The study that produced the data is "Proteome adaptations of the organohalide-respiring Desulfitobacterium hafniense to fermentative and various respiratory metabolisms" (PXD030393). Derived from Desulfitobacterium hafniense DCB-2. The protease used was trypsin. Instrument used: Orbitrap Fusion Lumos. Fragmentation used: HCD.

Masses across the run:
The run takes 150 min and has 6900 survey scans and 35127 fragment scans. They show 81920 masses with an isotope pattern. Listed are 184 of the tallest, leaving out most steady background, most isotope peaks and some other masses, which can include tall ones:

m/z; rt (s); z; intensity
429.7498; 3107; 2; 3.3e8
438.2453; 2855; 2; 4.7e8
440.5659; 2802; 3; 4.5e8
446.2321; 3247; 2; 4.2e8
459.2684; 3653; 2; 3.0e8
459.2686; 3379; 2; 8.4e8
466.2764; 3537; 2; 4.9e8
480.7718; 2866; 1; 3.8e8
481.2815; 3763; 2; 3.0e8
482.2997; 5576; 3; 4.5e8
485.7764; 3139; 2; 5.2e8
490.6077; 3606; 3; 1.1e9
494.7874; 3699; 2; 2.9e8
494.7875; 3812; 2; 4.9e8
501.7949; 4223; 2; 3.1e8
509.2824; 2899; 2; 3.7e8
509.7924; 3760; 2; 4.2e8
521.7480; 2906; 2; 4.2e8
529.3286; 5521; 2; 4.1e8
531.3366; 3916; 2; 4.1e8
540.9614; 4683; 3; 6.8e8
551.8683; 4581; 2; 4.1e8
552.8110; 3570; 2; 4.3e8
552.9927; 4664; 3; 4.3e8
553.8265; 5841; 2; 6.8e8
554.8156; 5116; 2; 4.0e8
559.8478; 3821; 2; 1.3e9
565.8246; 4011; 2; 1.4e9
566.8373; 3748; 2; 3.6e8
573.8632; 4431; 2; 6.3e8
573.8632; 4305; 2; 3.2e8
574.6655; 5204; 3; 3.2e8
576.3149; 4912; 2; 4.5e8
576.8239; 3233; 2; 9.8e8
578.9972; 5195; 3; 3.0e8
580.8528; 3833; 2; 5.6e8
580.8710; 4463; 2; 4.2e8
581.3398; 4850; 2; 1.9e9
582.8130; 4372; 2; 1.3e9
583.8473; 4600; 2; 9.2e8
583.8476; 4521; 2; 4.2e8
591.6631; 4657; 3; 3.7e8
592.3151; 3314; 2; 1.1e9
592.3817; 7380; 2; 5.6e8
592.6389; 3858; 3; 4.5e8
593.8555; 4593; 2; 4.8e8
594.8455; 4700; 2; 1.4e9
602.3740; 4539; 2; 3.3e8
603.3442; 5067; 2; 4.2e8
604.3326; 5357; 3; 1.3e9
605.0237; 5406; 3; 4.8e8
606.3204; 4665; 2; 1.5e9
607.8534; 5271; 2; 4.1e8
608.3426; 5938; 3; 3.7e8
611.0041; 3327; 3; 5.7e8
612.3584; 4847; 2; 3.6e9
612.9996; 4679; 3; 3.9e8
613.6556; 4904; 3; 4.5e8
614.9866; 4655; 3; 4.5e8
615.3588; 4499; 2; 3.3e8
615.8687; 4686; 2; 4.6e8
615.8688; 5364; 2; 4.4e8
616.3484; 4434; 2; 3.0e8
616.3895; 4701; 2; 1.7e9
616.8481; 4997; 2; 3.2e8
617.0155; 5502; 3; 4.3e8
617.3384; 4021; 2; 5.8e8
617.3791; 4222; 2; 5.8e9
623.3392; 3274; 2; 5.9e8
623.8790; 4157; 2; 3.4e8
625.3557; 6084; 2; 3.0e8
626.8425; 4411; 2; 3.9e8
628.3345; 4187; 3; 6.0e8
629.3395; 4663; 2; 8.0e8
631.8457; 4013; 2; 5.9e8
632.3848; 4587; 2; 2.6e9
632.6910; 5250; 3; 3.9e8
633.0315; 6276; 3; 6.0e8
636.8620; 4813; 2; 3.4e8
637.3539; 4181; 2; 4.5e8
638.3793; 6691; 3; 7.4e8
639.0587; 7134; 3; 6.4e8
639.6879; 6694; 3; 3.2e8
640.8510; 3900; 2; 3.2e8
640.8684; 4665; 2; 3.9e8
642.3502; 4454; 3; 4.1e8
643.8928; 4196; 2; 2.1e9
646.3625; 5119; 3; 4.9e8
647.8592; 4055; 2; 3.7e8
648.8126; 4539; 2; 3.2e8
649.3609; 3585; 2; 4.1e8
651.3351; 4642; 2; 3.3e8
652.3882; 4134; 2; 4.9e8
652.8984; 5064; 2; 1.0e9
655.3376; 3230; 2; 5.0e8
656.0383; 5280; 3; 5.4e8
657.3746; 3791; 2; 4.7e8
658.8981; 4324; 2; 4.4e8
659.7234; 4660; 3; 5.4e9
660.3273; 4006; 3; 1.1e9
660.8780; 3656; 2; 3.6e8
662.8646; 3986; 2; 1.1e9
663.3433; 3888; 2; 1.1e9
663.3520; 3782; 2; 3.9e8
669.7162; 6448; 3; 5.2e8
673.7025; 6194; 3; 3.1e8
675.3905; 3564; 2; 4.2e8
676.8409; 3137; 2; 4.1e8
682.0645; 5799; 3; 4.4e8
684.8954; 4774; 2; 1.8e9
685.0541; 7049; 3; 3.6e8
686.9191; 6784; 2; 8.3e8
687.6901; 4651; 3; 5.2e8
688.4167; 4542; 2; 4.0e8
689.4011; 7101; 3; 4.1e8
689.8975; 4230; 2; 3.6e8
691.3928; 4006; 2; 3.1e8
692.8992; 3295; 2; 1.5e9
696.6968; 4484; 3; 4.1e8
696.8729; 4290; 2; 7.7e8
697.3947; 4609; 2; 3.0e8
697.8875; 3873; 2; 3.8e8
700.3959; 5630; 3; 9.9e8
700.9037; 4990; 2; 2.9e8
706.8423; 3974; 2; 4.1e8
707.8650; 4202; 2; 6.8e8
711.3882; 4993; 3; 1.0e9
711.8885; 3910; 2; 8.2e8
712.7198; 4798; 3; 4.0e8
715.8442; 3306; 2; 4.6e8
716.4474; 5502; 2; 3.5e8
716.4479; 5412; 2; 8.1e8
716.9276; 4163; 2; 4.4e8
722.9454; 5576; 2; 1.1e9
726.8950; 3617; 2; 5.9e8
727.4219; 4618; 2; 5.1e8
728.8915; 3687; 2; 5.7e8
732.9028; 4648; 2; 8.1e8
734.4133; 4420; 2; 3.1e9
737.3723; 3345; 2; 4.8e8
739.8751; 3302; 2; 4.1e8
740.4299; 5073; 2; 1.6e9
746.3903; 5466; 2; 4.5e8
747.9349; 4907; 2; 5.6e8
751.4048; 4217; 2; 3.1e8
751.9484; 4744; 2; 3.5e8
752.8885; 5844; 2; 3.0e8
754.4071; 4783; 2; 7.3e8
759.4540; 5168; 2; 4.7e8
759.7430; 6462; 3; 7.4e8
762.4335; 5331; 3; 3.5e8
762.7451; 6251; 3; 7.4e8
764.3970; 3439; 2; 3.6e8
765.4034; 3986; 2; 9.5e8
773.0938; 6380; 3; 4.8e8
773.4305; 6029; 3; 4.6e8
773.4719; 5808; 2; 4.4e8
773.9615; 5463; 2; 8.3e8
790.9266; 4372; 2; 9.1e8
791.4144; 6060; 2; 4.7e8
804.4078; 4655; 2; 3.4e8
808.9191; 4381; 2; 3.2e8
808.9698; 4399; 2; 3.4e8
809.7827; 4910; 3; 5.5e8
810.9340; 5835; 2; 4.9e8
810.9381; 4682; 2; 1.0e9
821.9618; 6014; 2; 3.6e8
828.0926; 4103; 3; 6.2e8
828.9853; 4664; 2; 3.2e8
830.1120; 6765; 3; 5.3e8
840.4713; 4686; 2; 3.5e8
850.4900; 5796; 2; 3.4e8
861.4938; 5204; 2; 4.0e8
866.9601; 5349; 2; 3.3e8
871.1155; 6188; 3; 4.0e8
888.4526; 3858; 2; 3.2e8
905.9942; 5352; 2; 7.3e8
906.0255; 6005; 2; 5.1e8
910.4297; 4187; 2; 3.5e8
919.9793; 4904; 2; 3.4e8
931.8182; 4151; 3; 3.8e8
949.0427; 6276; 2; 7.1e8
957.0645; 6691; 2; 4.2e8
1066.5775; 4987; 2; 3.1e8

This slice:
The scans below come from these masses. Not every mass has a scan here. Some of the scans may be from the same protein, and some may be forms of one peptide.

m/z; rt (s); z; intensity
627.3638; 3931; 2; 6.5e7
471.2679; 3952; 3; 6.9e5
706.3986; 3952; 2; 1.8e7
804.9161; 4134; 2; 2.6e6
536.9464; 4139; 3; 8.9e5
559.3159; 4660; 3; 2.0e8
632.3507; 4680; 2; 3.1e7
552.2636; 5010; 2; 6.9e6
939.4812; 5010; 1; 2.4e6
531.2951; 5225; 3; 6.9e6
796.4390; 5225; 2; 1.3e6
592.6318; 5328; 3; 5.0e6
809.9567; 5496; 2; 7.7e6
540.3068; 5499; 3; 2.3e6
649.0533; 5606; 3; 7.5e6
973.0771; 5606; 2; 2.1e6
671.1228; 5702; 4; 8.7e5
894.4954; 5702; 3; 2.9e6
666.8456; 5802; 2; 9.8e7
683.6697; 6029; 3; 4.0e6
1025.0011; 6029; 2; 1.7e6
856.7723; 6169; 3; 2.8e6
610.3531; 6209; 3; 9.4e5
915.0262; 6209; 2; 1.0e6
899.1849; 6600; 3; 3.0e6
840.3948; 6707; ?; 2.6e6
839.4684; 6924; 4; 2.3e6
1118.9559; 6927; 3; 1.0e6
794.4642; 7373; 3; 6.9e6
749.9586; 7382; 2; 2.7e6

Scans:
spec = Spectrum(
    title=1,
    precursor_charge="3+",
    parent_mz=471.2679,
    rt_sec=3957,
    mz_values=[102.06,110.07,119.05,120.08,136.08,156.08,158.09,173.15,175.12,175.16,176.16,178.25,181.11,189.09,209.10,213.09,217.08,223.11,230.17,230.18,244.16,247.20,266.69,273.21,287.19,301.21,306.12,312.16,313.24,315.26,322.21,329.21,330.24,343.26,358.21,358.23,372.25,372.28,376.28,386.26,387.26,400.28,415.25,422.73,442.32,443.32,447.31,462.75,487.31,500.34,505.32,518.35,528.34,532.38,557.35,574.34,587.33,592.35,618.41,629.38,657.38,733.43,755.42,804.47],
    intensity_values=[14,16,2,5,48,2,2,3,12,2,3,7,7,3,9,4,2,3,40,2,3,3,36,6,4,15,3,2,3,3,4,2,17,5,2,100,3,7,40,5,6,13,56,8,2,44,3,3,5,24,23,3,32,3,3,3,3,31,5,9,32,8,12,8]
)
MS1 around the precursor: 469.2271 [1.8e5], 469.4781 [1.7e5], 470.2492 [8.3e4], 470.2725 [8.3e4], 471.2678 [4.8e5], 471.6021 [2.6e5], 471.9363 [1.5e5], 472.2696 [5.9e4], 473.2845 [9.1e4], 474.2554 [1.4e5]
Peptide call: [TMT6plex]-ANIEYSEK[TMT6plex] (0.99)
Protein: peptidylprolyl isomerase (Dhaf_0132, B8FZB8)
Annotation: imm. E 102.06, imm. Y 136.08, internal SE-CO 189.09, internal SE 217.08, cleaved tag 230.17, y2-H2O(2+) 244.16, a1 273.21, b1 301.21, y1 376.28, a2 387.26, b2 415.25, y2-H2O 487.31, a3 500.34, y2 505.32, b3 528.34, y3-H2O 574.34, y3 592.35, a4 629.38, b4 657.38, y4 755.42

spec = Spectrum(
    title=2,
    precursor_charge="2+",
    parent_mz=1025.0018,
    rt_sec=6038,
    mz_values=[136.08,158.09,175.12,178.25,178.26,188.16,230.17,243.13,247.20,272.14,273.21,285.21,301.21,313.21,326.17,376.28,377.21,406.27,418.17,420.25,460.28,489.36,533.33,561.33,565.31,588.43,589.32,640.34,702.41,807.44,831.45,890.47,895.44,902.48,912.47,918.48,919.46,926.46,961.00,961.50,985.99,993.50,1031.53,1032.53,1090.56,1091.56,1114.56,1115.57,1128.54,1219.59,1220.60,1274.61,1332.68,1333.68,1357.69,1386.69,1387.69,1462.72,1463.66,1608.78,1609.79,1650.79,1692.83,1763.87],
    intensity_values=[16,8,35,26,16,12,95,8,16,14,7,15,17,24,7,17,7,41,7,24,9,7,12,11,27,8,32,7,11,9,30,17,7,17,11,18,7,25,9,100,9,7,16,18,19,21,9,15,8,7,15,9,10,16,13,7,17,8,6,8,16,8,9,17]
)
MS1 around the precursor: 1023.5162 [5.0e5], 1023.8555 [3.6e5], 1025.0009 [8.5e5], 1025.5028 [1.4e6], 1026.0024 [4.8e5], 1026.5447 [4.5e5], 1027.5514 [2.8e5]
Peptide call: [TMT6plex]-M[Oxidation]FELEAEM[Oxidation]LELYNR (0.90)
Protein: ABC transporter related (Dhaf_3134, B8G096)
Annotation: imm. Y 136.08, y1-NH3 158.09, y1 175.12, cleaved tag 230.17, y2-NH3 272.14, b1 377.21, b2-CH4SO 460.28, y4 565.31, b3-CH4SO 589.32, b4-CH4SO 702.41, y6 807.44, b5-CH4SO 831.45, b5 895.44, b6-CH4SO 902.48, b7-CH4SO 1031.53, b7-CH4SO 13C 1032.53, y9-CH4SO 1090.56, y9-CH4SO 13C 1091.56, y10-CH4SO 1219.59, y11-CH4SO 1332.68

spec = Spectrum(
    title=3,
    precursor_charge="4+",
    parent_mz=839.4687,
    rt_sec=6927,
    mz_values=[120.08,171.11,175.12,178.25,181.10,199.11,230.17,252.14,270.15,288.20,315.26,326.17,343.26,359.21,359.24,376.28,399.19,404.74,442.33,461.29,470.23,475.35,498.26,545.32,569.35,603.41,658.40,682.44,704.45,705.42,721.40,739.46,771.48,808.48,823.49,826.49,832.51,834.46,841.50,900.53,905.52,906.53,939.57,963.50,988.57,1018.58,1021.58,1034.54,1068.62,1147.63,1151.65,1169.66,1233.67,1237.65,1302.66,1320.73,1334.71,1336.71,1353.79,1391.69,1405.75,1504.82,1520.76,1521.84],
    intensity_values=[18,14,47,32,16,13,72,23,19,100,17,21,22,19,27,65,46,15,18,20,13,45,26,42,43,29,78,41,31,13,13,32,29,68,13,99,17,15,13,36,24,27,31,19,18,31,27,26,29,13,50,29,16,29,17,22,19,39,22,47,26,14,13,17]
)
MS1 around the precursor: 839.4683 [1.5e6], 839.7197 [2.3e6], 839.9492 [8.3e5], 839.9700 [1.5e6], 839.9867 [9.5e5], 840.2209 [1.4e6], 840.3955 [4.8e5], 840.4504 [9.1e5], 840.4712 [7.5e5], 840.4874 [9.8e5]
Peptide call: [TMT6plex]-EPLLGSIETIAPTAEVVATSQGEQTQVK[TMT6plex] (0.99)
Protein: Efflux transporter, RND family, MFP subunit (Dhaf_1550, B8FP75)
Annotation: cleaved tag 230.17, internal APT-H2O 252.14, internal APT 270.15, b1 359.21, y1 376.28, internal PTAE 399.19, y2 475.35, internal PTAEV 498.26, b3 569.35, y3 603.41, b4 682.44, y4 704.45, b5 739.46, b6-H2O 808.48, b6 826.49, y5 832.51, b7 939.57, y7 1018.58, b8 1068.62, b9-H2O 1151.65, b9 1169.66, y9 1233.67, y10 1334.71, b11 1353.79, y11 1405.75, y12 1504.82

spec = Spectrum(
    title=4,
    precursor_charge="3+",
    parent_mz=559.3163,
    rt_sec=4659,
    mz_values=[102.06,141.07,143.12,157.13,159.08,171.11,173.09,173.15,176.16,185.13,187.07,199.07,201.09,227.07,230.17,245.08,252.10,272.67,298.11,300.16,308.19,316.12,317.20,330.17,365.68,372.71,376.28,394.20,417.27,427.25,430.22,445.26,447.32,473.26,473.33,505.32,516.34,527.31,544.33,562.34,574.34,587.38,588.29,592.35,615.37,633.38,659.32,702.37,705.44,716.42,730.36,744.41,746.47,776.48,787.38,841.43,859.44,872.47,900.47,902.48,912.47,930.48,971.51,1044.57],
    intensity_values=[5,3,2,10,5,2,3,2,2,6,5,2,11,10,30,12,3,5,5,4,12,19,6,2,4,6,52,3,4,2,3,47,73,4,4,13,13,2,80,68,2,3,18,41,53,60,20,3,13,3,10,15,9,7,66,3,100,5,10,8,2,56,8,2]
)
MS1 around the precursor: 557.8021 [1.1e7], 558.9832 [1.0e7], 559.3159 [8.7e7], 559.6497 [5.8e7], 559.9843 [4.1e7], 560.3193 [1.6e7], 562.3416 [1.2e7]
Peptide call: [TMT6plex]-SQVAEDALADAK[TMT6plex] (0.99)
Protein: peptidylprolyl isomerase (Dhaf_0132, B8FZB8)
Annotation: imm. E 102.06, internal VA-CO 143.12, internal AL-CO 157.13, internal DA-CO 159.08, internal VA 171.11, internal AE-CO 173.09, internal AL 185.13, internal DA 187.07, internal AE 201.09, internal ED-H2O 227.07, cleaved tag 230.17, internal ED 245.08, y3-H2O(2+) 272.67, internal AED-H2O 298.11, internal VAE 300.16, y4-H2O(2+) 308.19, internal AED 316.12, b1 317.20, y1 376.28, a2 417.27, b2-H2O 427.25, b2 445.26, y2 447.32, a3 516.34, b3-NH3 527.31, b3 544.33, y3 562.34, a4 587.38, b4 615.37, y4 633.38, a5 716.42, b5 744.41, y5 746.47, b6-H2O 841.43, b6 859.44, a7 902.48, b7-H2O 912.47, b7 930.48

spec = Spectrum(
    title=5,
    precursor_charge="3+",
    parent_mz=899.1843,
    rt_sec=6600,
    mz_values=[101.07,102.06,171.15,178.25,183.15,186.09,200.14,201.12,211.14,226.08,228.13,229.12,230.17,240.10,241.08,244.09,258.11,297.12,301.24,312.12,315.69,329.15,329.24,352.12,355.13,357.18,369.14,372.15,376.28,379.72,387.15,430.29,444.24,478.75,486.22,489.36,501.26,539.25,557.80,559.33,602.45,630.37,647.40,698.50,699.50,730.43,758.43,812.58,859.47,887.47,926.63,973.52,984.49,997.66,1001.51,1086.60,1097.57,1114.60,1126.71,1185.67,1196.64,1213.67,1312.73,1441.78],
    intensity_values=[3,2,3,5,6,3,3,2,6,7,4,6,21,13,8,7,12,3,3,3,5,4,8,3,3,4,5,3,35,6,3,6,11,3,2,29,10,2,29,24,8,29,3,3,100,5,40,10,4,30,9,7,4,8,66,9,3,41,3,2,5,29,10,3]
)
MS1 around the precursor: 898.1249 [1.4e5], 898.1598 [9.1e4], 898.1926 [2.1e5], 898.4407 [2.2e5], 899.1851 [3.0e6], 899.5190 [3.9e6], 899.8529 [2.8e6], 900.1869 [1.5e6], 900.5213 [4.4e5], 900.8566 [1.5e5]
Peptide call: [TMT6plex]-VTEAQENLVVEQEANLPLLK[TMT6plex] (0.99)
Protein: Efflux transporter, RND family, MFP subunit (Dhaf_1550, B8FP75)
Annotation: imm. Q 101.07, imm. E 102.06, internal LP-CO 183.15, internal AN 186.09, internal NL-CO 200.14, internal VE-CO 201.12, internal LP 211.14, internal EN-H2O 226.08, internal NL 228.13, internal VE 229.12, cleaved tag 230.17, internal QE-H2O 240.10, internal EN 244.09, internal QE 258.11, a1 301.24, internal EAQ 329.15, b1 329.24, internal ENL 357.18, internal EQE-H2O 369.14, internal QEN 372.15, y1 376.28, internal EQE 387.15, b2 430.29, internal VEQE 486.22, y2 489.36, b3 559.33, y3 602.45, b4 630.37, y4 699.50, a5 730.43, b5 758.43, y5 812.58, a6 859.47, b6 887.47, y6 926.63, a7 973.52, b7-NH3 984.49, y7 997.66, b7 1001.51, a8 1086.60, b8-NH3 1097.57, b8 1114.60, y8 1126.71, a9 1185.67, b9-NH3 1196.64, b9 1213.67, b10 1312.73, b11 1441.78

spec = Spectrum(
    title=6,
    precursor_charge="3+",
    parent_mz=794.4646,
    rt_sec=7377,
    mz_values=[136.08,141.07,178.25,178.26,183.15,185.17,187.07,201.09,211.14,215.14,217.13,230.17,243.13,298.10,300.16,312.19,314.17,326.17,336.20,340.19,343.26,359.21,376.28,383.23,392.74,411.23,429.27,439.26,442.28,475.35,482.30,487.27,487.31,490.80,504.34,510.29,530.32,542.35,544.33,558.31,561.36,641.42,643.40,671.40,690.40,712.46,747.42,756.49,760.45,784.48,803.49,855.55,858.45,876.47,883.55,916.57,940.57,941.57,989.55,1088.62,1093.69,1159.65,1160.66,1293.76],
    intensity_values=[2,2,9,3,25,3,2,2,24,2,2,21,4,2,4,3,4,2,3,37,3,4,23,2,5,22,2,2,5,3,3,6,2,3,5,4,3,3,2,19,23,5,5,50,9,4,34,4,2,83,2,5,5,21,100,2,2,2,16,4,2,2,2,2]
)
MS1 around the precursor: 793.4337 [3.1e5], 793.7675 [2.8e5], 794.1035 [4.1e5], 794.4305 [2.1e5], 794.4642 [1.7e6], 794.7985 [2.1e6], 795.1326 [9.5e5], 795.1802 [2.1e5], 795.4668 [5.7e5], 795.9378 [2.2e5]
Peptide call: [TMT6plex]-EQALLVPLEAVIEGEGQK[TMT6plex] (0.99)
Protein: Efflux transporter, RND family, MFP subunit (Dhaf_1550, B8FP75)
Annotation: internal PL-CO 183.15, internal EG 187.07, internal EA 201.09, internal PL 211.14, internal LE-CO 215.14, cleaved tag 230.17, internal LE 243.13, internal EAV 300.16, internal LEA 314.17, internal PLE 340.19, b1 359.21, y1 376.28, internal PLEA 411.23, internal VPLE 439.26, b2 487.27, y2-NH3 487.31, y2 504.34, internal PLEAV 510.29, a3 530.32, y3-NH3 544.33, b3 558.31, y3 561.36, a4 643.40, b4 671.40, y4 690.40, y5 747.42, a5 756.49, b5 784.48, a6 855.55, y6-H2O 858.45, y6 876.47, b6 883.55, y7 989.55, y8 1088.62, b8 1093.69, y9 1159.65, y9 13C 1160.66, b10 1293.76

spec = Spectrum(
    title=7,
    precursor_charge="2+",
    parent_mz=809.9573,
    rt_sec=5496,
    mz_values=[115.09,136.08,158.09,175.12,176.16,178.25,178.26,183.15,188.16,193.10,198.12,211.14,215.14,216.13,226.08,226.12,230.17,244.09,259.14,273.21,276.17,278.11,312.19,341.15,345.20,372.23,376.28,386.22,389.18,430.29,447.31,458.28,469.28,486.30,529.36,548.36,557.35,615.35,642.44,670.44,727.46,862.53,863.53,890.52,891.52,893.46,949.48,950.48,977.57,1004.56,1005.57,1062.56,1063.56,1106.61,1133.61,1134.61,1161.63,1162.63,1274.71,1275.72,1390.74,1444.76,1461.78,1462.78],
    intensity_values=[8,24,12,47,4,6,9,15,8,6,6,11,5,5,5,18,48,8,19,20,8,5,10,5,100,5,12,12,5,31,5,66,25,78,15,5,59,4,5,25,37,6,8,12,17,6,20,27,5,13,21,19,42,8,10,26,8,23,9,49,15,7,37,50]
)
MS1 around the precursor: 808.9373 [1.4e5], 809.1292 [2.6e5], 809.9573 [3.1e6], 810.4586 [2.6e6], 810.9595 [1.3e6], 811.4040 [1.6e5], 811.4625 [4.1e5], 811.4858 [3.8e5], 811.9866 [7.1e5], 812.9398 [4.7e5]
Peptide call: [TMT6plex]-DLVLGYNEPLTR (0.99)
Protein: ABC transporter related (Dhaf_3134, B8G096)
Annotation: imm. Y 136.08, y1-NH3 158.09, y1 175.12, internal PL-CO 183.15, internal PL 211.14, internal LT 215.14, internal NE-H2O 226.08, cleaved tag 230.17, internal NE 244.09, y2-NH3 259.14, y2 276.17, internal YN 278.11, internal PLT 312.19, internal NEP 341.15, b1 345.20, y3-NH3 372.23, a2 430.29, b2 458.28, y4-NH3 469.28, y4 486.30, a3 529.36, b3 557.35, y5 615.35, a4 642.44, b4 670.44, b5 727.46, a6 862.53, b6 890.52, y8 949.48, b7 1004.56, y9 1062.56, b8 1133.61, y10 1161.63, y11 1274.71

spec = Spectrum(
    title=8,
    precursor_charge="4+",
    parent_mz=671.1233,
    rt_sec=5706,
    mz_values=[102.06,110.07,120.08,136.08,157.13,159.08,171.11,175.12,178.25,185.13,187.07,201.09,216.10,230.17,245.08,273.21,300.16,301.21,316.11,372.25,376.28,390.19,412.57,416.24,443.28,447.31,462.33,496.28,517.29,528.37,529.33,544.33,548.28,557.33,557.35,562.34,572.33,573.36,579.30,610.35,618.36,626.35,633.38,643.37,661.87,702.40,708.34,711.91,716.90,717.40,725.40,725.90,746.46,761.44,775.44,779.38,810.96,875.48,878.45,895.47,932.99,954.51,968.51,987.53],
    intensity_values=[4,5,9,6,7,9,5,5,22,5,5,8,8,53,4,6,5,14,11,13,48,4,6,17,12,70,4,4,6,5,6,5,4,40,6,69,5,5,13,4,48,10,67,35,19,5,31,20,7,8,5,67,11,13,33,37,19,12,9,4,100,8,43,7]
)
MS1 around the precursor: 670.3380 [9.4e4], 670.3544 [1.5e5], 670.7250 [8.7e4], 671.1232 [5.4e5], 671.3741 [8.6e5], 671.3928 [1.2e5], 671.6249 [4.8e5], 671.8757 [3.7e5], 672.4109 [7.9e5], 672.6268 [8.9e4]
Against scan 4, this peptide measures about 1005.54 Da heavier. Recurring here: that scan's y1, y2, y3, y4 and y5.
Peptide call: [TMT6plex]-ADYEAVK[TMT6plex]SQVAEDALADAK[TMT6plex] (0.99)
Protein: peptidylprolyl isomerase (Dhaf_0132, B8FZB8)
Annotation: imm. E 102.06, imm. Y 136.08, internal AL-CO 157.13, internal DA-CO 159.08, internal AV 171.11, internal AL 185.13, internal DA 187.07, internal EA 201.09, internal SQ 216.10, cleaved tag 230.17, internal ED 245.08, a1 273.21, internal EAV 300.16, b1 301.21, internal AED 316.11, y1 376.28, b2 416.24, y2 447.31, internal AVK[TMT6plex] 528.37, y3-H2O 544.33, y3 562.34, internal K[TMT6plex]SQ 573.36, b3 579.30, b7(2+) 618.36, y4 633.38, b8(2+) 661.87, b4 708.34, b9-H2O(2+) 716.90, b9-H2O(2+) 13C 717.40, b9(2+) 725.90, y5 746.46, b10(2+) 775.44, b5 779.38, b11(2+) 810.96, b12(2+) 875.48, b6 878.45, b13(2+) 932.99, b14(2+) 968.51

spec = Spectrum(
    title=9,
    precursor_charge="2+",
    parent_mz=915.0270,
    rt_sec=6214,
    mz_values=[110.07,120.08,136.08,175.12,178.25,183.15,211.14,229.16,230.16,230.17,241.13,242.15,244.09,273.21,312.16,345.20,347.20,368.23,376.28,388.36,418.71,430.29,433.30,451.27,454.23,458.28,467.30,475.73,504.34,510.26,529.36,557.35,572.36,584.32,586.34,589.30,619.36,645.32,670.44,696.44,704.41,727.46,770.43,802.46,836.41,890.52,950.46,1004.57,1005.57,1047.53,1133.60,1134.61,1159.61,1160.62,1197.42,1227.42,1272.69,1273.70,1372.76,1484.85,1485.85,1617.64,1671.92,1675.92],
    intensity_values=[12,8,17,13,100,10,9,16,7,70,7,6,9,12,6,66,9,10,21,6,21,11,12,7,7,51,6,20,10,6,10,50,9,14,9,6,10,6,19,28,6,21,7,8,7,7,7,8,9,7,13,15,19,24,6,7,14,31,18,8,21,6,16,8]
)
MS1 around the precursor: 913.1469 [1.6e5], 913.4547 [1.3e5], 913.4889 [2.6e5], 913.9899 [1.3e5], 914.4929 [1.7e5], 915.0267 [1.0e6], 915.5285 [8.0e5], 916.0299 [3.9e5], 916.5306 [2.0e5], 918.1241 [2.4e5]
Relative to scan 7, the neutral mass is about 210.14 Da heavier. Recurring here: scan 7's b1, b2, b3, b4, b5, b6, b7 and b8. Moved by the same mass: scan 7's y4 to 696.44 (y6 here), y8 to 1159.61 (y10 here), y9 to 1272.69 (y11 here), y11 to 1484.85 (y13 here).
Peptide call: [TMT6plex]-DLVLGYNEPLTRPL (0.99)
Protein: ABC transporter related (Dhaf_3134, B8G096)
Annotation: imm. Y 136.08, y2-H2O 211.14, y2 229.16, cleaved tag 230.17, b1 345.20, y3-NH3 368.23, a2 430.29, internal NEPL 454.23, b2 458.28, a3 529.36, b3 557.35, b4 670.44, y6 696.44, b5 727.46, b6 890.52, b7 1004.57, b7 13C 1005.57, b8 1133.60, b8 13C 1134.61, y10 1159.61, y10 13C 1160.62, y11 1272.69, y13 1484.85

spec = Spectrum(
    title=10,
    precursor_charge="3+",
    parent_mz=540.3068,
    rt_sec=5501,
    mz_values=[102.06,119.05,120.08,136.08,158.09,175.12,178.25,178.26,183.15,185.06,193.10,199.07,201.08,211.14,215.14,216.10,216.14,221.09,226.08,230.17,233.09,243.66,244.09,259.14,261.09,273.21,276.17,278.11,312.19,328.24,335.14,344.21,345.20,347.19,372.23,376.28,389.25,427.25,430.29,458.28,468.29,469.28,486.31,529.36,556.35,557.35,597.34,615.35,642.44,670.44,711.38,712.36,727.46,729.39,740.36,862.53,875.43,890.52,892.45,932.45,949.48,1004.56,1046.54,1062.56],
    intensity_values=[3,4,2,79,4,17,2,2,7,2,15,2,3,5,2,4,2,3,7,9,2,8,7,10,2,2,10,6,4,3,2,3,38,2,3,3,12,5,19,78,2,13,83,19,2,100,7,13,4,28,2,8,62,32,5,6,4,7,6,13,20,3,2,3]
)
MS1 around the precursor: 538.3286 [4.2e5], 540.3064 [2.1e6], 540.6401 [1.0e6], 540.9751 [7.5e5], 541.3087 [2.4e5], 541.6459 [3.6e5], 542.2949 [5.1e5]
The same neutral mass as scan 7, at another charge and at about the same time. The peaks in common include scan 7's b6, b7, y1, y2, y4, y5, y8 and y9.
Peptide call: [TMT6plex]-DLVLGYNEPLTR (0.99)
Protein: ABC transporter related (Dhaf_3134, B8G096)
Annotation: imm. E 102.06, imm. Y 136.08, y1-NH3 158.09, y1 175.12, internal PL-CO 183.15, internal GY-CO 193.10, internal PL 211.14, internal LT 215.14, internal NE-CO 216.10, internal GY 221.09, internal NE-H2O 226.08, cleaved tag 230.17, y4(2+) 243.66, internal NE 244.09, y2-NH3 259.14, y2 276.17, internal YN 278.11, internal PLT 312.19, internal GYN 335.14, b1 345.20, y3-NH3 372.23, y3 389.25, a2 430.29, b2 458.28, y4-H2O 468.29, y4-NH3 469.28, y4 486.31, a3 529.36, b3 557.35, y5-H2O 597.34, y5 615.35, a4 642.44, b4 670.44, y6-H2O 711.38, y6-NH3 712.36, b5 727.46, y6 729.39, a6 862.53, y7-NH3 875.43, b6 890.52, y7 892.45, y8-NH3 932.45, y8 949.48, b7 1004.56, y9 1062.56

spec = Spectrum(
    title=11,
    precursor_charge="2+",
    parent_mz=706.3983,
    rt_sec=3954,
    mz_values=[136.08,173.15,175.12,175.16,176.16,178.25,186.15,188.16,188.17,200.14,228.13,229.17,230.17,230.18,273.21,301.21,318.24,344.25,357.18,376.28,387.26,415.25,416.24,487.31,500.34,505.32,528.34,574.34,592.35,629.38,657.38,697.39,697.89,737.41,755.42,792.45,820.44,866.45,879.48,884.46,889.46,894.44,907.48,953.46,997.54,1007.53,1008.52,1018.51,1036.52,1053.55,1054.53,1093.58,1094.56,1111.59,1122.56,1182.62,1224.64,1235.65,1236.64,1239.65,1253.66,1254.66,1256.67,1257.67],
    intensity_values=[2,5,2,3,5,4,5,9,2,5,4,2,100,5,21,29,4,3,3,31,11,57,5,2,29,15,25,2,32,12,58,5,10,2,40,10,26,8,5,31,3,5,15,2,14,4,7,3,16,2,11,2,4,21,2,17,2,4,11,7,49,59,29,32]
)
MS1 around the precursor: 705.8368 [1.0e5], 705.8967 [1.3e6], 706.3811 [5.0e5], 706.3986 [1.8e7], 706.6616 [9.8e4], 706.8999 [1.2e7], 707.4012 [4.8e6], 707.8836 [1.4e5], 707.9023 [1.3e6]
The same neutral mass as scan 1, in a different charge state and at about the same time. Shared peaks include scan 1's b1, b2, b3, b4, y1, y2, y3 and y4.
Peptide call: [TMT6plex]-ANIEYSEK[TMT6plex] (0.99)
Protein: peptidylprolyl isomerase (Dhaf_0132, B8FZB8)
Annotation: imm. Y 136.08, internal NI-CO 200.14, internal NI 228.13, cleaved tag 230.17, a1 273.21, b1 301.21, internal NIE 357.18, y1 376.28, a2 387.26, b2 415.25, y2-H2O 487.31, a3 500.34, y2 505.32, b3 528.34, y3-H2O 574.34, y3 592.35, a4 629.38, b4 657.38, parent-H2O(2+) 697.39, parent-NH3(2+) 697.89, y4-H2O 737.41, y4 755.42, a5 792.45, b5 820.44, y5-H2O 866.45, a6 879.48, y5 884.46, b6-H2O 889.46, b6 907.48, y6 997.54, a7 1008.52, b7-H2O 1018.51, b7 1036.52, y7-H2O 1093.58, y7-NH3 1094.56, y7 1111.59

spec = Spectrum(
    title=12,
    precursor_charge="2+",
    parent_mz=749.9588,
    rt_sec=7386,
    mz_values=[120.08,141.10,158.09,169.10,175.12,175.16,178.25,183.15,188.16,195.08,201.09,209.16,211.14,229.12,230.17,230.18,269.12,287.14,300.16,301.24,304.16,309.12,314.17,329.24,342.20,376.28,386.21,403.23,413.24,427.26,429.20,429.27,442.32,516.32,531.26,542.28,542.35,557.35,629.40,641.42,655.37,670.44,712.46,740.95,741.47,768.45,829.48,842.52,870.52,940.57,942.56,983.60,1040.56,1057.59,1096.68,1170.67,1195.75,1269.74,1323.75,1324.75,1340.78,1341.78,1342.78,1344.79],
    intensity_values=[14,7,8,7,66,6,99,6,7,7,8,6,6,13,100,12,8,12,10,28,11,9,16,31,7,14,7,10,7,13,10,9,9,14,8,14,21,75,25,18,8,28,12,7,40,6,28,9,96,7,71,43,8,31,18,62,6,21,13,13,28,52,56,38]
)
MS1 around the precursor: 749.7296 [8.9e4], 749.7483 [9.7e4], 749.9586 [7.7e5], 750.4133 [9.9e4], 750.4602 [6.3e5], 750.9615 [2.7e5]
Peptide call: [TMT6plex]-VLDIAEILVER (0.99)
Protein: 4Fe-4S ferredoxin-type domain-containing protein (Dhaf_2860, B8FXG4)
Annotation: y1-NH3 158.09, y1 175.12, internal AE 201.09, internal LD 229.12, cleaved tag 230.17, y2-NH3 287.14, internal DIA 300.16, a1 301.24, y2 304.16, internal IAE 314.17, b1 329.24, internal LDI 342.20, y3-NH3 386.21, y3 403.23, internal LDIA 413.24, internal IAEI 427.26, internal DIAE 429.20, b2 442.32, y4 516.32, b3 557.35, y5 629.40, b4 670.44, parent-H2O(2+) 740.95, b5 741.47, y7 829.48, a6 842.52, b6 870.52, y8 942.56, b7 983.60, y9-NH3 1040.56, y9 1057.59, b8 1096.68, y10 1170.67, b9 1195.75

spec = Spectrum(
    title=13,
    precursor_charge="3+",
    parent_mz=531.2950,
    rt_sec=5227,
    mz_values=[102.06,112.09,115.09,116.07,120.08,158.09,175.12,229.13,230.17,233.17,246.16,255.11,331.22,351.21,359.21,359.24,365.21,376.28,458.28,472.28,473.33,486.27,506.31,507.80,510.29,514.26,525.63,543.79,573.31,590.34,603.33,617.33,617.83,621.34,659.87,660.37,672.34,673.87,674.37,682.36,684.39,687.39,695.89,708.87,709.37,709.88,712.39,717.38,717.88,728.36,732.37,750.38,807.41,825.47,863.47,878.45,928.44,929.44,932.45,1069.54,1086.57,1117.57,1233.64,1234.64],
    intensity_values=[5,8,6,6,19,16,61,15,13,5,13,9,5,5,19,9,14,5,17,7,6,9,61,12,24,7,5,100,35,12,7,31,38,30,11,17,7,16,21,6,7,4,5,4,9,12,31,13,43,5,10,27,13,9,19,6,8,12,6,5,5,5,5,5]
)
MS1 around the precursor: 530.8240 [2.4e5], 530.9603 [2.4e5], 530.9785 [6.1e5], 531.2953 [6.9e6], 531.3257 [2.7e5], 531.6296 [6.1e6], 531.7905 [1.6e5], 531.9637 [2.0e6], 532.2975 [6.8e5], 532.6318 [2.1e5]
Peptide call: [TMT6plex]-EVDRLEDFIAR (0.99)
Protein: ABC transporter related (Dhaf_3134, B8G096)
Annotation: imm. E 102.06, imm. R-NH3 112.09, imm. F 120.08, y1-NH3 158.09, y1 175.12, y2-NH3 229.13, cleaved tag 230.17, y2 246.16, a1 331.22, b1 359.21, y3 359.24, b4(2+) 365.21, b2 458.28, b6(2+) 486.27, y4 506.31, y8(2+) 510.29, internal DRLE 514.26, b7(2+) 543.79, b3 573.31, y5-H2O 603.33, b8(2+) 617.33, b8(2+) 13C 617.83, y5 621.34, b9(2+) 673.87, b9(2+) 13C 674.37, b4-NH3 712.39, y6-H2O 732.37, y6 750.38, b5-NH3 825.47, y7 863.47, b7-NH3 1069.54, b7 1086.57, y9-NH3 1117.57, b8 1233.64, b8 13C 1234.64

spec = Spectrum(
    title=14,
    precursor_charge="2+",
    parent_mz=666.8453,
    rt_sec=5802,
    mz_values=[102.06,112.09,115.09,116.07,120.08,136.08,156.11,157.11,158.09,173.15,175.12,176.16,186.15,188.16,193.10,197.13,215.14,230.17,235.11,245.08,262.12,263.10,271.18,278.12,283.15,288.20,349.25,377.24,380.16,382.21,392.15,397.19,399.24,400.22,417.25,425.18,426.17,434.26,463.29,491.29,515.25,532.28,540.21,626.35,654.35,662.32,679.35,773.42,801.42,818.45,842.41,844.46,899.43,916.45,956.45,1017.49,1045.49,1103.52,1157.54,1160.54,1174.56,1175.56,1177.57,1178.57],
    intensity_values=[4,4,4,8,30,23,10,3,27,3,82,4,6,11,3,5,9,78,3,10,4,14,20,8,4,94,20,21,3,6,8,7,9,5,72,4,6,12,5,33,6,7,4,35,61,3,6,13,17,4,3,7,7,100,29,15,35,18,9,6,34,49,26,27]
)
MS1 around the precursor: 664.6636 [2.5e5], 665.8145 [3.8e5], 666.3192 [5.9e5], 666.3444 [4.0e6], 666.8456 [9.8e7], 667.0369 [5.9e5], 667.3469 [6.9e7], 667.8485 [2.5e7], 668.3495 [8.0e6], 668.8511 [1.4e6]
Peptide call: [TMT6plex]-FGGYFDELR (0.99)
Protein: peptidylprolyl isomerase (Dhaf_0132, B8FZB8)
Annotation: imm. E 102.06, imm. R-NH3 112.09, imm. F 120.08, imm. Y 136.08, y1-H2O 157.11, y1-NH3 158.09, y1 175.12, cleaved tag 230.17, internal FD-CO 235.11, internal DE 245.08, internal FD 263.10, y2-NH3 271.18, internal GGY 278.12, y2 288.20, a1 349.25, b1 377.24, internal FDE 392.15, y3-H2O 399.24, y3-NH3 400.22, y3 417.25, internal GGYF 425.18, internal YFD 426.17, b2 434.26, a3 463.29, b3 491.29, y4-NH3 515.25, y4 532.28, a4 626.35, b4 654.35, y5-NH3 662.32, y5 679.35, a5 773.42, b5 801.42, y6 842.41, y7 899.43, b6 916.45, y8 956.45, a7 1017.49, b7 1045.49

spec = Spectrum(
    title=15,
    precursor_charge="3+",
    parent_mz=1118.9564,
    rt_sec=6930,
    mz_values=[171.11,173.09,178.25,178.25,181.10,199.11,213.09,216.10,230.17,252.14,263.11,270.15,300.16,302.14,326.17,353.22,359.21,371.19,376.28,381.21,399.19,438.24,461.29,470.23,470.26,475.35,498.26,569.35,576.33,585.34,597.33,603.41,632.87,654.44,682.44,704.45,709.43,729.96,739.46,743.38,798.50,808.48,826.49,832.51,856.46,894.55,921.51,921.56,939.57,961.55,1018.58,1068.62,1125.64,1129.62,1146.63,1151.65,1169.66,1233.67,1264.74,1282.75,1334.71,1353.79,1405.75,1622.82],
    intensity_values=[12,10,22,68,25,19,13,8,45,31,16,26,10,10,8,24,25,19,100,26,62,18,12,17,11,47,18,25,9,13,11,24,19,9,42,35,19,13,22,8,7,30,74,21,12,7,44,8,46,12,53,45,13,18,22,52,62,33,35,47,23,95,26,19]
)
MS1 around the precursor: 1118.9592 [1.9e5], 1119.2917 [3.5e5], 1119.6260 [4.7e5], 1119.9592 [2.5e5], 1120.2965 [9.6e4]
Same neutral mass as scan 3, at another charge and at about the same time. Shared peaks include that scan's y2, y3, y4, y5, y7, y9, y10 and y11.
Peptide call: [TMT6plex]-EPLLGSIETIAPTAEVVATSQGEQTQVK[TMT6plex] (0.99)
Protein: Efflux transporter, RND family, MFP subunit (Dhaf_1550, B8FP75)
Annotation: internal LG 171.11, internal TA 173.09, internal PT-H2O 181.10, internal PT 199.11, internal SQ 216.10, cleaved tag 230.17, internal APT-H2O 252.14, internal APT 270.15, internal AEV 300.16, internal TAE 302.14, b1 359.21, y1 376.28, internal PTAE 399.19, y2 475.35, internal PTAEV 498.26, b3 569.35, internal PTAEVV 597.33, y3 603.41, a4 654.44, b4 682.44, y4 704.45, b5 739.46, a6 798.50, b6-H2O 808.48, b6 826.49, y5 832.51, b7-H2O 921.56, b7 939.57, y6 961.55, y7 1018.58, b8 1068.62, y8-NH3 1129.62, y8 1146.63, b9-H2O 1151.65, b9 1169.66, y9 1233.67, b10-H2O 1264.74, b10 1282.75, y10 1334.71, b11 1353.79, y11 1405.75

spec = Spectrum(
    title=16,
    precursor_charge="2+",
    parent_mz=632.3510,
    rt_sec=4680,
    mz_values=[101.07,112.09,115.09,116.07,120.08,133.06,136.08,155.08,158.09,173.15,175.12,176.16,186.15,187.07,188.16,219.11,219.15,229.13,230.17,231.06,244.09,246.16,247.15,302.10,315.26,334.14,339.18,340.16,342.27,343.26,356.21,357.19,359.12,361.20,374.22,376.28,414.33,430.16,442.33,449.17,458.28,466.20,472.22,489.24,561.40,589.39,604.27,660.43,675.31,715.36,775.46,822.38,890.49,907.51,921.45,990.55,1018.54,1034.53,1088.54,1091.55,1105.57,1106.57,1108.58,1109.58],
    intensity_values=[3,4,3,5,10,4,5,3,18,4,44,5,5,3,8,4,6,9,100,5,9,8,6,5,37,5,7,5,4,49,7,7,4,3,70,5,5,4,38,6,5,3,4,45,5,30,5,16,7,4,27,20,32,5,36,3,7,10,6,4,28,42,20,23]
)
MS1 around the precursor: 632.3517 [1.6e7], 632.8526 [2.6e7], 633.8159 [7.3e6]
Peptide call: [TMT6plex]-IVFADDQAR (0.99)
Protein: Dephospho-CoA kinase (coaE, B8FU86)
Annotation: imm. Q 101.07, imm. R-NH3 112.09, imm. F 120.08, y1-NH3 158.09, y1 175.12, internal AD 187.07, internal FA 219.11, internal VF-CO 219.15, y2-NH3 229.13, cleaved tag 230.17, internal DD 231.06, internal DQ 244.09, y2 246.16, internal VF 247.15, internal ADD 302.10, a1 315.26, internal FAD 334.14, b1 343.26, y3-H2O 356.21, y3-NH3 357.19, internal DDQ 359.12, y3 374.22, a2 414.33, internal ADDQ 430.16, b2 442.33, internal FADD 449.17, y4-NH3 472.22, y4 489.24, a3 561.40, b3 589.39, y5 604.27, b4 660.43, y6 675.31, b5 775.46, y7 822.38, b6 890.49, y8 921.45, a7 990.55, b7 1018.54

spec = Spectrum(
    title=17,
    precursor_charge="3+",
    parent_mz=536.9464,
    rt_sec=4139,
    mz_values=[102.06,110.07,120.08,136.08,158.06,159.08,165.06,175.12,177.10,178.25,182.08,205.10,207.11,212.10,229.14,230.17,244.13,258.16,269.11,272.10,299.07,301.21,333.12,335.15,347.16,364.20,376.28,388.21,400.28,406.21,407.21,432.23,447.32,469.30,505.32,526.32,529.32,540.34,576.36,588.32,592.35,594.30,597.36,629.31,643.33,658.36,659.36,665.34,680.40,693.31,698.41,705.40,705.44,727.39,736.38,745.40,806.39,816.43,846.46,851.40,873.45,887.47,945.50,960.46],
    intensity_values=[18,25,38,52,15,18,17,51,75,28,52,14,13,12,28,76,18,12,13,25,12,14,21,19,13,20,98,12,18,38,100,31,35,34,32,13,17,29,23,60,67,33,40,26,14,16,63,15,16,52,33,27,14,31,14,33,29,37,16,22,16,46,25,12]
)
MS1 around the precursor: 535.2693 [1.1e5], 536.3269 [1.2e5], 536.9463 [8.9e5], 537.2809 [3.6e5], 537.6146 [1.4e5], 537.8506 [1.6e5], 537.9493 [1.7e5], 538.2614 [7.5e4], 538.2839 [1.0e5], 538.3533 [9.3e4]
Peptide call: [TMT6plex]-AGTEAVDAAGQSFR (0.99)
Protein: Methyl-accepting chemotaxis sensory transducer (Dhaf_0529, B8FUV0)
Annotation: imm. E 102.06, imm. F 120.08, y1 175.12, cleaved tag 230.17, b1 301.21, b4 588.32, y5 594.30, b5 659.36, y6 665.34, y7 736.38, y8 851.40, b7 873.45

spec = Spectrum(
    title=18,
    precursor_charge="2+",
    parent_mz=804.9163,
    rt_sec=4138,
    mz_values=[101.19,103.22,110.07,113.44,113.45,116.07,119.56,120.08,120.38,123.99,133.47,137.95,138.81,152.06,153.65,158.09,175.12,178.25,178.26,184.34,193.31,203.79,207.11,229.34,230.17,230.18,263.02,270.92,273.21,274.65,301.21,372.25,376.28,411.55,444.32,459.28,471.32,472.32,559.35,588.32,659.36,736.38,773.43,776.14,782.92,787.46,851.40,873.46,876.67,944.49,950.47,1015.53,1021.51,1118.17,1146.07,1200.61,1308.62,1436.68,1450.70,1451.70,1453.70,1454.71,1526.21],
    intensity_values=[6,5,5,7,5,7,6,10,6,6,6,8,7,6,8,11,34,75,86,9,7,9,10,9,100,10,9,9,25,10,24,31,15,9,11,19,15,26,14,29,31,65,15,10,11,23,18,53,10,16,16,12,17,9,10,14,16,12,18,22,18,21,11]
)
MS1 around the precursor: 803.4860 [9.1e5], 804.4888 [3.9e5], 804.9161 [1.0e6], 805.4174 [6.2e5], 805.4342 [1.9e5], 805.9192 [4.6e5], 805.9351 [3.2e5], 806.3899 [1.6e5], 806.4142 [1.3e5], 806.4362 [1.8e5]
Same neutral mass as scan 17, in a different charge state and at about the same time. Shared peaks include that scan's b1, b4, b5, b7, y1, y7 and y8.
Peptide call: [TMT6plex]-AGTEAVDAAGQSFR (0.99)
Protein: Methyl-accepting chemotaxis sensory transducer (Dhaf_0529, B8FUV0)
Annotation: imm. F 120.08, y1-NH3 158.09, y1 175.12, cleaved tag 230.17, a1 273.21, b1 301.21, b3 459.28, b4 588.32, b5 659.36, y7 736.38, y8 851.40, b7 873.46, b8 944.49, y9 950.47, b9 1015.53, y10 1021.51, b11 1200.61, y13 1308.62

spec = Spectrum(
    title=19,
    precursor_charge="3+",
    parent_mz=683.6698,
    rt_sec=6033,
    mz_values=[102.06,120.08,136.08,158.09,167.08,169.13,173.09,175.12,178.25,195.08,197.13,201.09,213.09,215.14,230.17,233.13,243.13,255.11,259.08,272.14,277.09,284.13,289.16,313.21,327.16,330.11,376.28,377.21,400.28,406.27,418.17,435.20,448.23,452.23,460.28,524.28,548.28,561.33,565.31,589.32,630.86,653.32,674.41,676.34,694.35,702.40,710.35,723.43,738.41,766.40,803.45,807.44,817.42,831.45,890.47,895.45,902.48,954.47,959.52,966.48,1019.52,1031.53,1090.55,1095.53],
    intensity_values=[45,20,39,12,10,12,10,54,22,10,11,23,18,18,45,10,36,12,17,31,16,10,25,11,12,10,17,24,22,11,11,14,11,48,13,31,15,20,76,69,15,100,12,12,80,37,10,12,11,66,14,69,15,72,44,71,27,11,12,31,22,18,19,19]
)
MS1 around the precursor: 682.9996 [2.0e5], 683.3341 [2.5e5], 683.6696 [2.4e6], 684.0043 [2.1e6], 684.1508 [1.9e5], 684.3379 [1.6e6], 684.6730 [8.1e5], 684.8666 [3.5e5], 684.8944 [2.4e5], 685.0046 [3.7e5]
Same neutral mass as scan 2, at another charge and at about the same time. The peaks in common include that scan's b1, b5, y1, y4 and y6.
Peptide call: [TMT6plex]-M[Oxidation]FELEAEM[Oxidation]LELYNR (0.99)
Protein: ABC transporter related (Dhaf_3134, B8G096)
Annotation: imm. E 102.06, imm. F 120.08, imm. Y 136.08, y1-NH3 158.09, internal EA-CO 173.09, y1 175.12, internal EA 201.09, internal EL-CO 215.14, cleaved tag 230.17, internal EL 243.13, internal EM[Oxidation]-H2O 259.08, y2-NH3 272.14, internal EM[Oxidation] 277.09, y2 289.16, b1 377.21, y3-NH3 435.20, y3 452.23, b2-CH4SO 460.28, b2 524.28, y4-NH3 548.28, y4 565.31, b3-CH4SO 589.32, b3 653.32, y5-H2O 676.34, y5 694.35, b4-CH4SO 702.40, a4 738.41, b4 766.40, y6 807.44, b5-CH4SO 831.45, y7-CH4SO 890.47, b5 895.45, b6-CH4SO 902.48, y7 954.47, b6 966.48, y8-CH4SO 1019.52, b7-CH4SO 1031.53, y9-CH4SO 1090.55, b7 1095.53

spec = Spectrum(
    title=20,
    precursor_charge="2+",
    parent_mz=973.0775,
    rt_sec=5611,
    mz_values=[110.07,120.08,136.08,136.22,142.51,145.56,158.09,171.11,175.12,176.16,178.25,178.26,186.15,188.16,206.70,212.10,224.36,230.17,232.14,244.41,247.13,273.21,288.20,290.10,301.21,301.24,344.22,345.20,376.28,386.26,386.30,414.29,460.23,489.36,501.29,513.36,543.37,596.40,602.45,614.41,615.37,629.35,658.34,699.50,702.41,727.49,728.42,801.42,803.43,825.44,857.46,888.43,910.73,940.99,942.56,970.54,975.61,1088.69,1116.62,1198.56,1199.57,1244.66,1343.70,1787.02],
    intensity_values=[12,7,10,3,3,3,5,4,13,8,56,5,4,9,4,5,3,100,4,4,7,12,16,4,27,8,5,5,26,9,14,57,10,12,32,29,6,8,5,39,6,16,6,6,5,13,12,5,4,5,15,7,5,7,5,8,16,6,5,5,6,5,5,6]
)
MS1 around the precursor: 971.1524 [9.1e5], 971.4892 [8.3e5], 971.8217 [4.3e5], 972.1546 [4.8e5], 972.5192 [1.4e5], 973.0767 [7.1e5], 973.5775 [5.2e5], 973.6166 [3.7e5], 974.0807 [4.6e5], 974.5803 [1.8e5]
Peptide call: [TMT6plex]-VGDQVEITNSALLK[TMT6plex] (0.99)
Protein: Efflux transporter, RND family, MFP subunit (Dhaf_1550, B8FP75)
Annotation: cleaved tag 230.17, a1 301.24, y1 376.28, b2 386.26, y2 489.36, b3 501.29, y3 602.45, b4 629.35, b5 728.42, b6 857.46, a7 942.56, b7 970.54, y7 975.61, y8 1088.69, b11 1343.70

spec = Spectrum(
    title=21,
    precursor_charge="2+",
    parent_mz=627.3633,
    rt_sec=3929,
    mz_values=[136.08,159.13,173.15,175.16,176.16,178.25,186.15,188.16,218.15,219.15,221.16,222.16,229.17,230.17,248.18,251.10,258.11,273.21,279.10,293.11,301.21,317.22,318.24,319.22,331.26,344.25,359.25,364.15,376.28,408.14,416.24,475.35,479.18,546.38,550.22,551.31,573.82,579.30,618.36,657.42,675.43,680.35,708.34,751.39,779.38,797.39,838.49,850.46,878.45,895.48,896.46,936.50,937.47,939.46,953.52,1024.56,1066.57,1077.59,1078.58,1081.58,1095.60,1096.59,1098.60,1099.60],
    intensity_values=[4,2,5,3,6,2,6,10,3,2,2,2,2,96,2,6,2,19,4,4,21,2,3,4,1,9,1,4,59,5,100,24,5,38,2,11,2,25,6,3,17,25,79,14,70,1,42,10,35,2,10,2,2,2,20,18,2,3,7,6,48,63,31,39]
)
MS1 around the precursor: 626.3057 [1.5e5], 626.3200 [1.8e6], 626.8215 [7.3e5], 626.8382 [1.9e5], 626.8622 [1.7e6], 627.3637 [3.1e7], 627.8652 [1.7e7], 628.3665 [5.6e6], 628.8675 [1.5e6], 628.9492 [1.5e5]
Against scan 8, this peptide measures about 1427.75 Da lighter. Recurring here: scan 8's b1, b2, b3, b4, b5, b6 and y1.
Peptide call: [TMT6plex]-ADYEAVK[TMT6plex] (0.99)
Protein: peptidylprolyl isomerase (Dhaf_0132, B8FZB8)
Annotation: imm. Y 136.08, cleaved tag 230.17, internal DY-CO 251.10, a1 273.21, internal DY 279.10, internal YE 293.11, b1 301.21, y1-NH3 359.25, internal YEA 364.15, y1 376.28, internal DYE 408.14, b2 416.24, y2 475.35, internal DYEA 479.18, y3 546.38, a3 551.31, b3 579.30, parent-H2O(2+) 618.36, y4-H2O 657.42, y4 675.43, a4 680.35, b4 708.34, a5 751.39, b5 779.38, y5 838.49, a6 850.46, b6 878.45, y6-NH3 936.50, y6 953.52

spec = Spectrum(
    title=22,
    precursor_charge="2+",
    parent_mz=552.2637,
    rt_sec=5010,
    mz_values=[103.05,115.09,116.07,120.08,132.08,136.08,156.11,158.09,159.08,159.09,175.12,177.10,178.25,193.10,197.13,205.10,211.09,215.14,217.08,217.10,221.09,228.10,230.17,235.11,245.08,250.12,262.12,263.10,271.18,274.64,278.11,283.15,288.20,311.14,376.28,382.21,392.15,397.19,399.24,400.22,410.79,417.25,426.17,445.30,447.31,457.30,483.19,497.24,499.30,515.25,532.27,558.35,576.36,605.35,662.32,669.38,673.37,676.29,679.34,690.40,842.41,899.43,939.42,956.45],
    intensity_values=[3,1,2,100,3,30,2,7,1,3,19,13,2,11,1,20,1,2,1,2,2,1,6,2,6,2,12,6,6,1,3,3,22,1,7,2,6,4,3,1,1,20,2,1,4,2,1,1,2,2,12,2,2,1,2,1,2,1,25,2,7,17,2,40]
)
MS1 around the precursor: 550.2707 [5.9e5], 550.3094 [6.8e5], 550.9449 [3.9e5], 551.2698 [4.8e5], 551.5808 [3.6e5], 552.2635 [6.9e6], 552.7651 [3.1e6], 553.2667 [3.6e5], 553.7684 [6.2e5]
Compared with scan 14, the neutral mass is about 229.16 Da lighter. Shared peaks include that scan's y1, y2, y3, y4, y5, y6, y7 and y8. Moved by the same mass: that scan's b2 to 205.10, b3 to 262.12.
Peptide call: FGGYFDELR (0.99)
Protein: peptidylprolyl isomerase (Dhaf_0132, B8FZB8)
Annotation: imm. F 120.08, imm. Y 136.08, y1-NH3 158.09, y1 175.12, a2 177.10, internal GY-CO 193.10, b2 205.10, internal DE-CO 217.08, internal GY 221.09, internal FD-CO 235.11, internal DE 245.08, b3 262.12, internal FD 263.10, y2-NH3 271.18, internal GGY 278.11, internal YF-CO 283.15, y2 288.20, internal YF 311.14, internal FDE 392.15, y3-H2O 399.24, y3-NH3 400.22, y3 417.25, internal YFD 426.17, internal GYFD 483.19, y4-NH3 515.25, y4 532.27, y5-NH3 662.32, y5 679.34, y6 842.41, y7 899.43, y8-NH3 939.42, y8 956.45

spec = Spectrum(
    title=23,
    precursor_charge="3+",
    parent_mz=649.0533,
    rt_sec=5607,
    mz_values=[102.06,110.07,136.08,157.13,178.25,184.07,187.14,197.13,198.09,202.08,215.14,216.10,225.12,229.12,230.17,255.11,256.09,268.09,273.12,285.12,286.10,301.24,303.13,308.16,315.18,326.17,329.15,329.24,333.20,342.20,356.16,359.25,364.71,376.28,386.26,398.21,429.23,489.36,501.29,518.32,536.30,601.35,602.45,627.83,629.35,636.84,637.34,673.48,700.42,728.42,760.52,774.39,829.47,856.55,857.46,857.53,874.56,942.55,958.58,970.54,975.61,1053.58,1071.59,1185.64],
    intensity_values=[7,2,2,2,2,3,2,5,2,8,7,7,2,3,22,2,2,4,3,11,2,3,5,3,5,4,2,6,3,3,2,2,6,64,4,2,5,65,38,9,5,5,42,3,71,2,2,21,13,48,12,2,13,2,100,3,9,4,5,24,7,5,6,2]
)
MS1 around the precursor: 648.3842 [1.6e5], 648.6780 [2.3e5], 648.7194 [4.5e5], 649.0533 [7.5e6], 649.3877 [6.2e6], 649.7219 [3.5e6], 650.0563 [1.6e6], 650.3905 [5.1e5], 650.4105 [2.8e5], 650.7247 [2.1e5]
Same neutral mass as scan 20, in a different charge state and at about the same time. Shared peaks include scan 20's b4, b5, b6, b7, y1, y2, y3 and y7.
Peptide call: [TMT6plex]-VGDQVEITNSALLK[TMT6plex] (0.99)
Protein: Efflux transporter, RND family, MFP subunit (Dhaf_1550, B8FP75)
Annotation: imm. E 102.06, internal NS-H2O 184.07, internal IT-CO 187.14, internal IT-H2O 197.13, internal TN-H2O 198.09, internal NS 202.08, internal IT 215.14, internal TN 216.10, internal VE 229.12, cleaved tag 230.17, internal NSA-H2O 255.11, internal NSA 273.12, internal TNS-H2O 285.12, a1 301.24, internal TNS 303.13, b1 329.24, internal VEI 342.20, y1-NH3 359.25, y1 376.28, b2 386.26, y2 489.36, b3 501.29, a4 601.35, y3 602.45, b4 629.35, y4 673.48, a5 700.42, b5 728.42, y5 760.52, a6 829.47, y6-H2O 856.55, b6 857.46, y6-NH3 857.53, y6 874.56, a7 942.55, y7-NH3 958.58, b7 970.54, y7 975.61, b8-H2O 1053.58, b8 1071.59, b9 1185.64

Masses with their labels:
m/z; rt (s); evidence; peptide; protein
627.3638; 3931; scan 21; [TMT6plex]-ADYEAVK[TMT6plex]; peptidylprolyl isomerase (B8FZB8)
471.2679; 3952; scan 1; [TMT6plex]-ANIEYSEK[TMT6plex]; peptidylprolyl isomerase (B8FZB8)
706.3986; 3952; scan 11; [TMT6plex]-ANIEYSEK[TMT6plex]; peptidylprolyl isomerase (B8FZB8)
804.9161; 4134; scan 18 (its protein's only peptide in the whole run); [TMT6plex]-AGTEAVDAAGQSFR; Methyl-accepting chemotaxis sensory transducer (B8FUV0) (rests on one peptide)
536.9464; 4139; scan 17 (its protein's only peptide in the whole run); [TMT6plex]-AGTEAVDAAGQSFR; Methyl-accepting chemotaxis sensory transducer (B8FUV0) (rests on one peptide)
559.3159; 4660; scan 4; [TMT6plex]-SQVAEDALADAK[TMT6plex]; peptidylprolyl isomerase (B8FZB8)
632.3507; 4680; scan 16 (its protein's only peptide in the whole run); [TMT6plex]-IVFADDQAR; coaE (rests on one peptide)
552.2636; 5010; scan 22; FGGYFDELR; peptidylprolyl isomerase (B8FZB8)
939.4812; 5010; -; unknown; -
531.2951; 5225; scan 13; [TMT6plex]-EVDRLEDFIAR; ABC transporter related (B8G096)
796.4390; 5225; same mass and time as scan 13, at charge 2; [TMT6plex]-EVDRLEDFIAR; ABC transporter related (B8G096)
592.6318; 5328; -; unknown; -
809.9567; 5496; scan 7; [TMT6plex]-DLVLGYNEPLTR; ABC transporter related (B8G096)
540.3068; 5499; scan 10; [TMT6plex]-DLVLGYNEPLTR; ABC transporter related (B8G096)
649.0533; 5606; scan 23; [TMT6plex]-VGDQVEITNSALLK[TMT6plex]; Efflux transporter, RND family, MFP subunit (B8FP75)
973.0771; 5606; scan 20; [TMT6plex]-VGDQVEITNSALLK[TMT6plex]; Efflux transporter, RND family, MFP subunit (B8FP75)
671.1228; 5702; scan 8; [TMT6plex]-ADYEAVK[TMT6plex]SQVAEDALADAK[TMT6plex]; peptidylprolyl isomerase (B8FZB8)
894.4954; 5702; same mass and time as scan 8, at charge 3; [TMT6plex]-ADYEAVK[TMT6plex]SQVAEDALADAK[TMT6plex]; peptidylprolyl isomerase (B8FZB8)
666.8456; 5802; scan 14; [TMT6plex]-FGGYFDELR; peptidylprolyl isomerase (B8FZB8)
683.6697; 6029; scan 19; [TMT6plex]-M[Oxidation]FELEAEM[Oxidation]LELYNR; ABC transporter related (B8G096)
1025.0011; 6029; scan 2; [TMT6plex]-M[Oxidation]FELEAEM[Oxidation]LELYNR; ABC transporter related (B8G096)
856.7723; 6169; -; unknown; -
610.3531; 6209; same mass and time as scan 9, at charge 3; [TMT6plex]-DLVLGYNEPLTRPL; ABC transporter related (B8G096)
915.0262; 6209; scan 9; [TMT6plex]-DLVLGYNEPLTRPL; ABC transporter related (B8G096)
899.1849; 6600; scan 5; [TMT6plex]-VTEAQENLVVEQEANLPLLK[TMT6plex]; Efflux transporter, RND family, MFP subunit (B8FP75)
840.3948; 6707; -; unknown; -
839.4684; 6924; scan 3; [TMT6plex]-EPLLGSIETIAPTAEVVATSQGEQTQVK[TMT6plex]; Efflux transporter, RND family, MFP subunit (B8FP75)
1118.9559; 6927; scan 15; [TMT6plex]-EPLLGSIETIAPTAEVVATSQGEQTQVK[TMT6plex]; Efflux transporter, RND family, MFP subunit (B8FP75)
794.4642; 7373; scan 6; [TMT6plex]-EQALLVPLEAVIEGEGQK[TMT6plex]; Efflux transporter, RND family, MFP subunit (B8FP75)
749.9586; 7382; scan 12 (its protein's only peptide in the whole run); [TMT6plex]-VLDIAEILVER; 4Fe-4S ferredoxin-type domain-containing protein (B8FXG4) (rests on one peptide)

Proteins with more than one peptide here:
- Scans 1, 4, 8, 11, 14, 21 and 22: 5 peptides of peptidylprolyl isomerase (Dhaf_0132, B8FZB8). These scans cover residues 268-286, 290-298 and 303-310 of its 315 residues.
- Scans 2, 7, 9, 10, 13 and 19: 4 peptides of ABC transporter related (Dhaf_3134, B8G096). These scans cover residues 94-107, 268-278 and 330-343 of its 518 residues.
- Scans 3, 5, 6, 15, 20 and 23: 4 peptides of Efflux transporter, RND family, MFP subunit (Dhaf_1550, B8FP75). These scans cover residues 175-194, 266-307 and 337-354 of its 413 residues.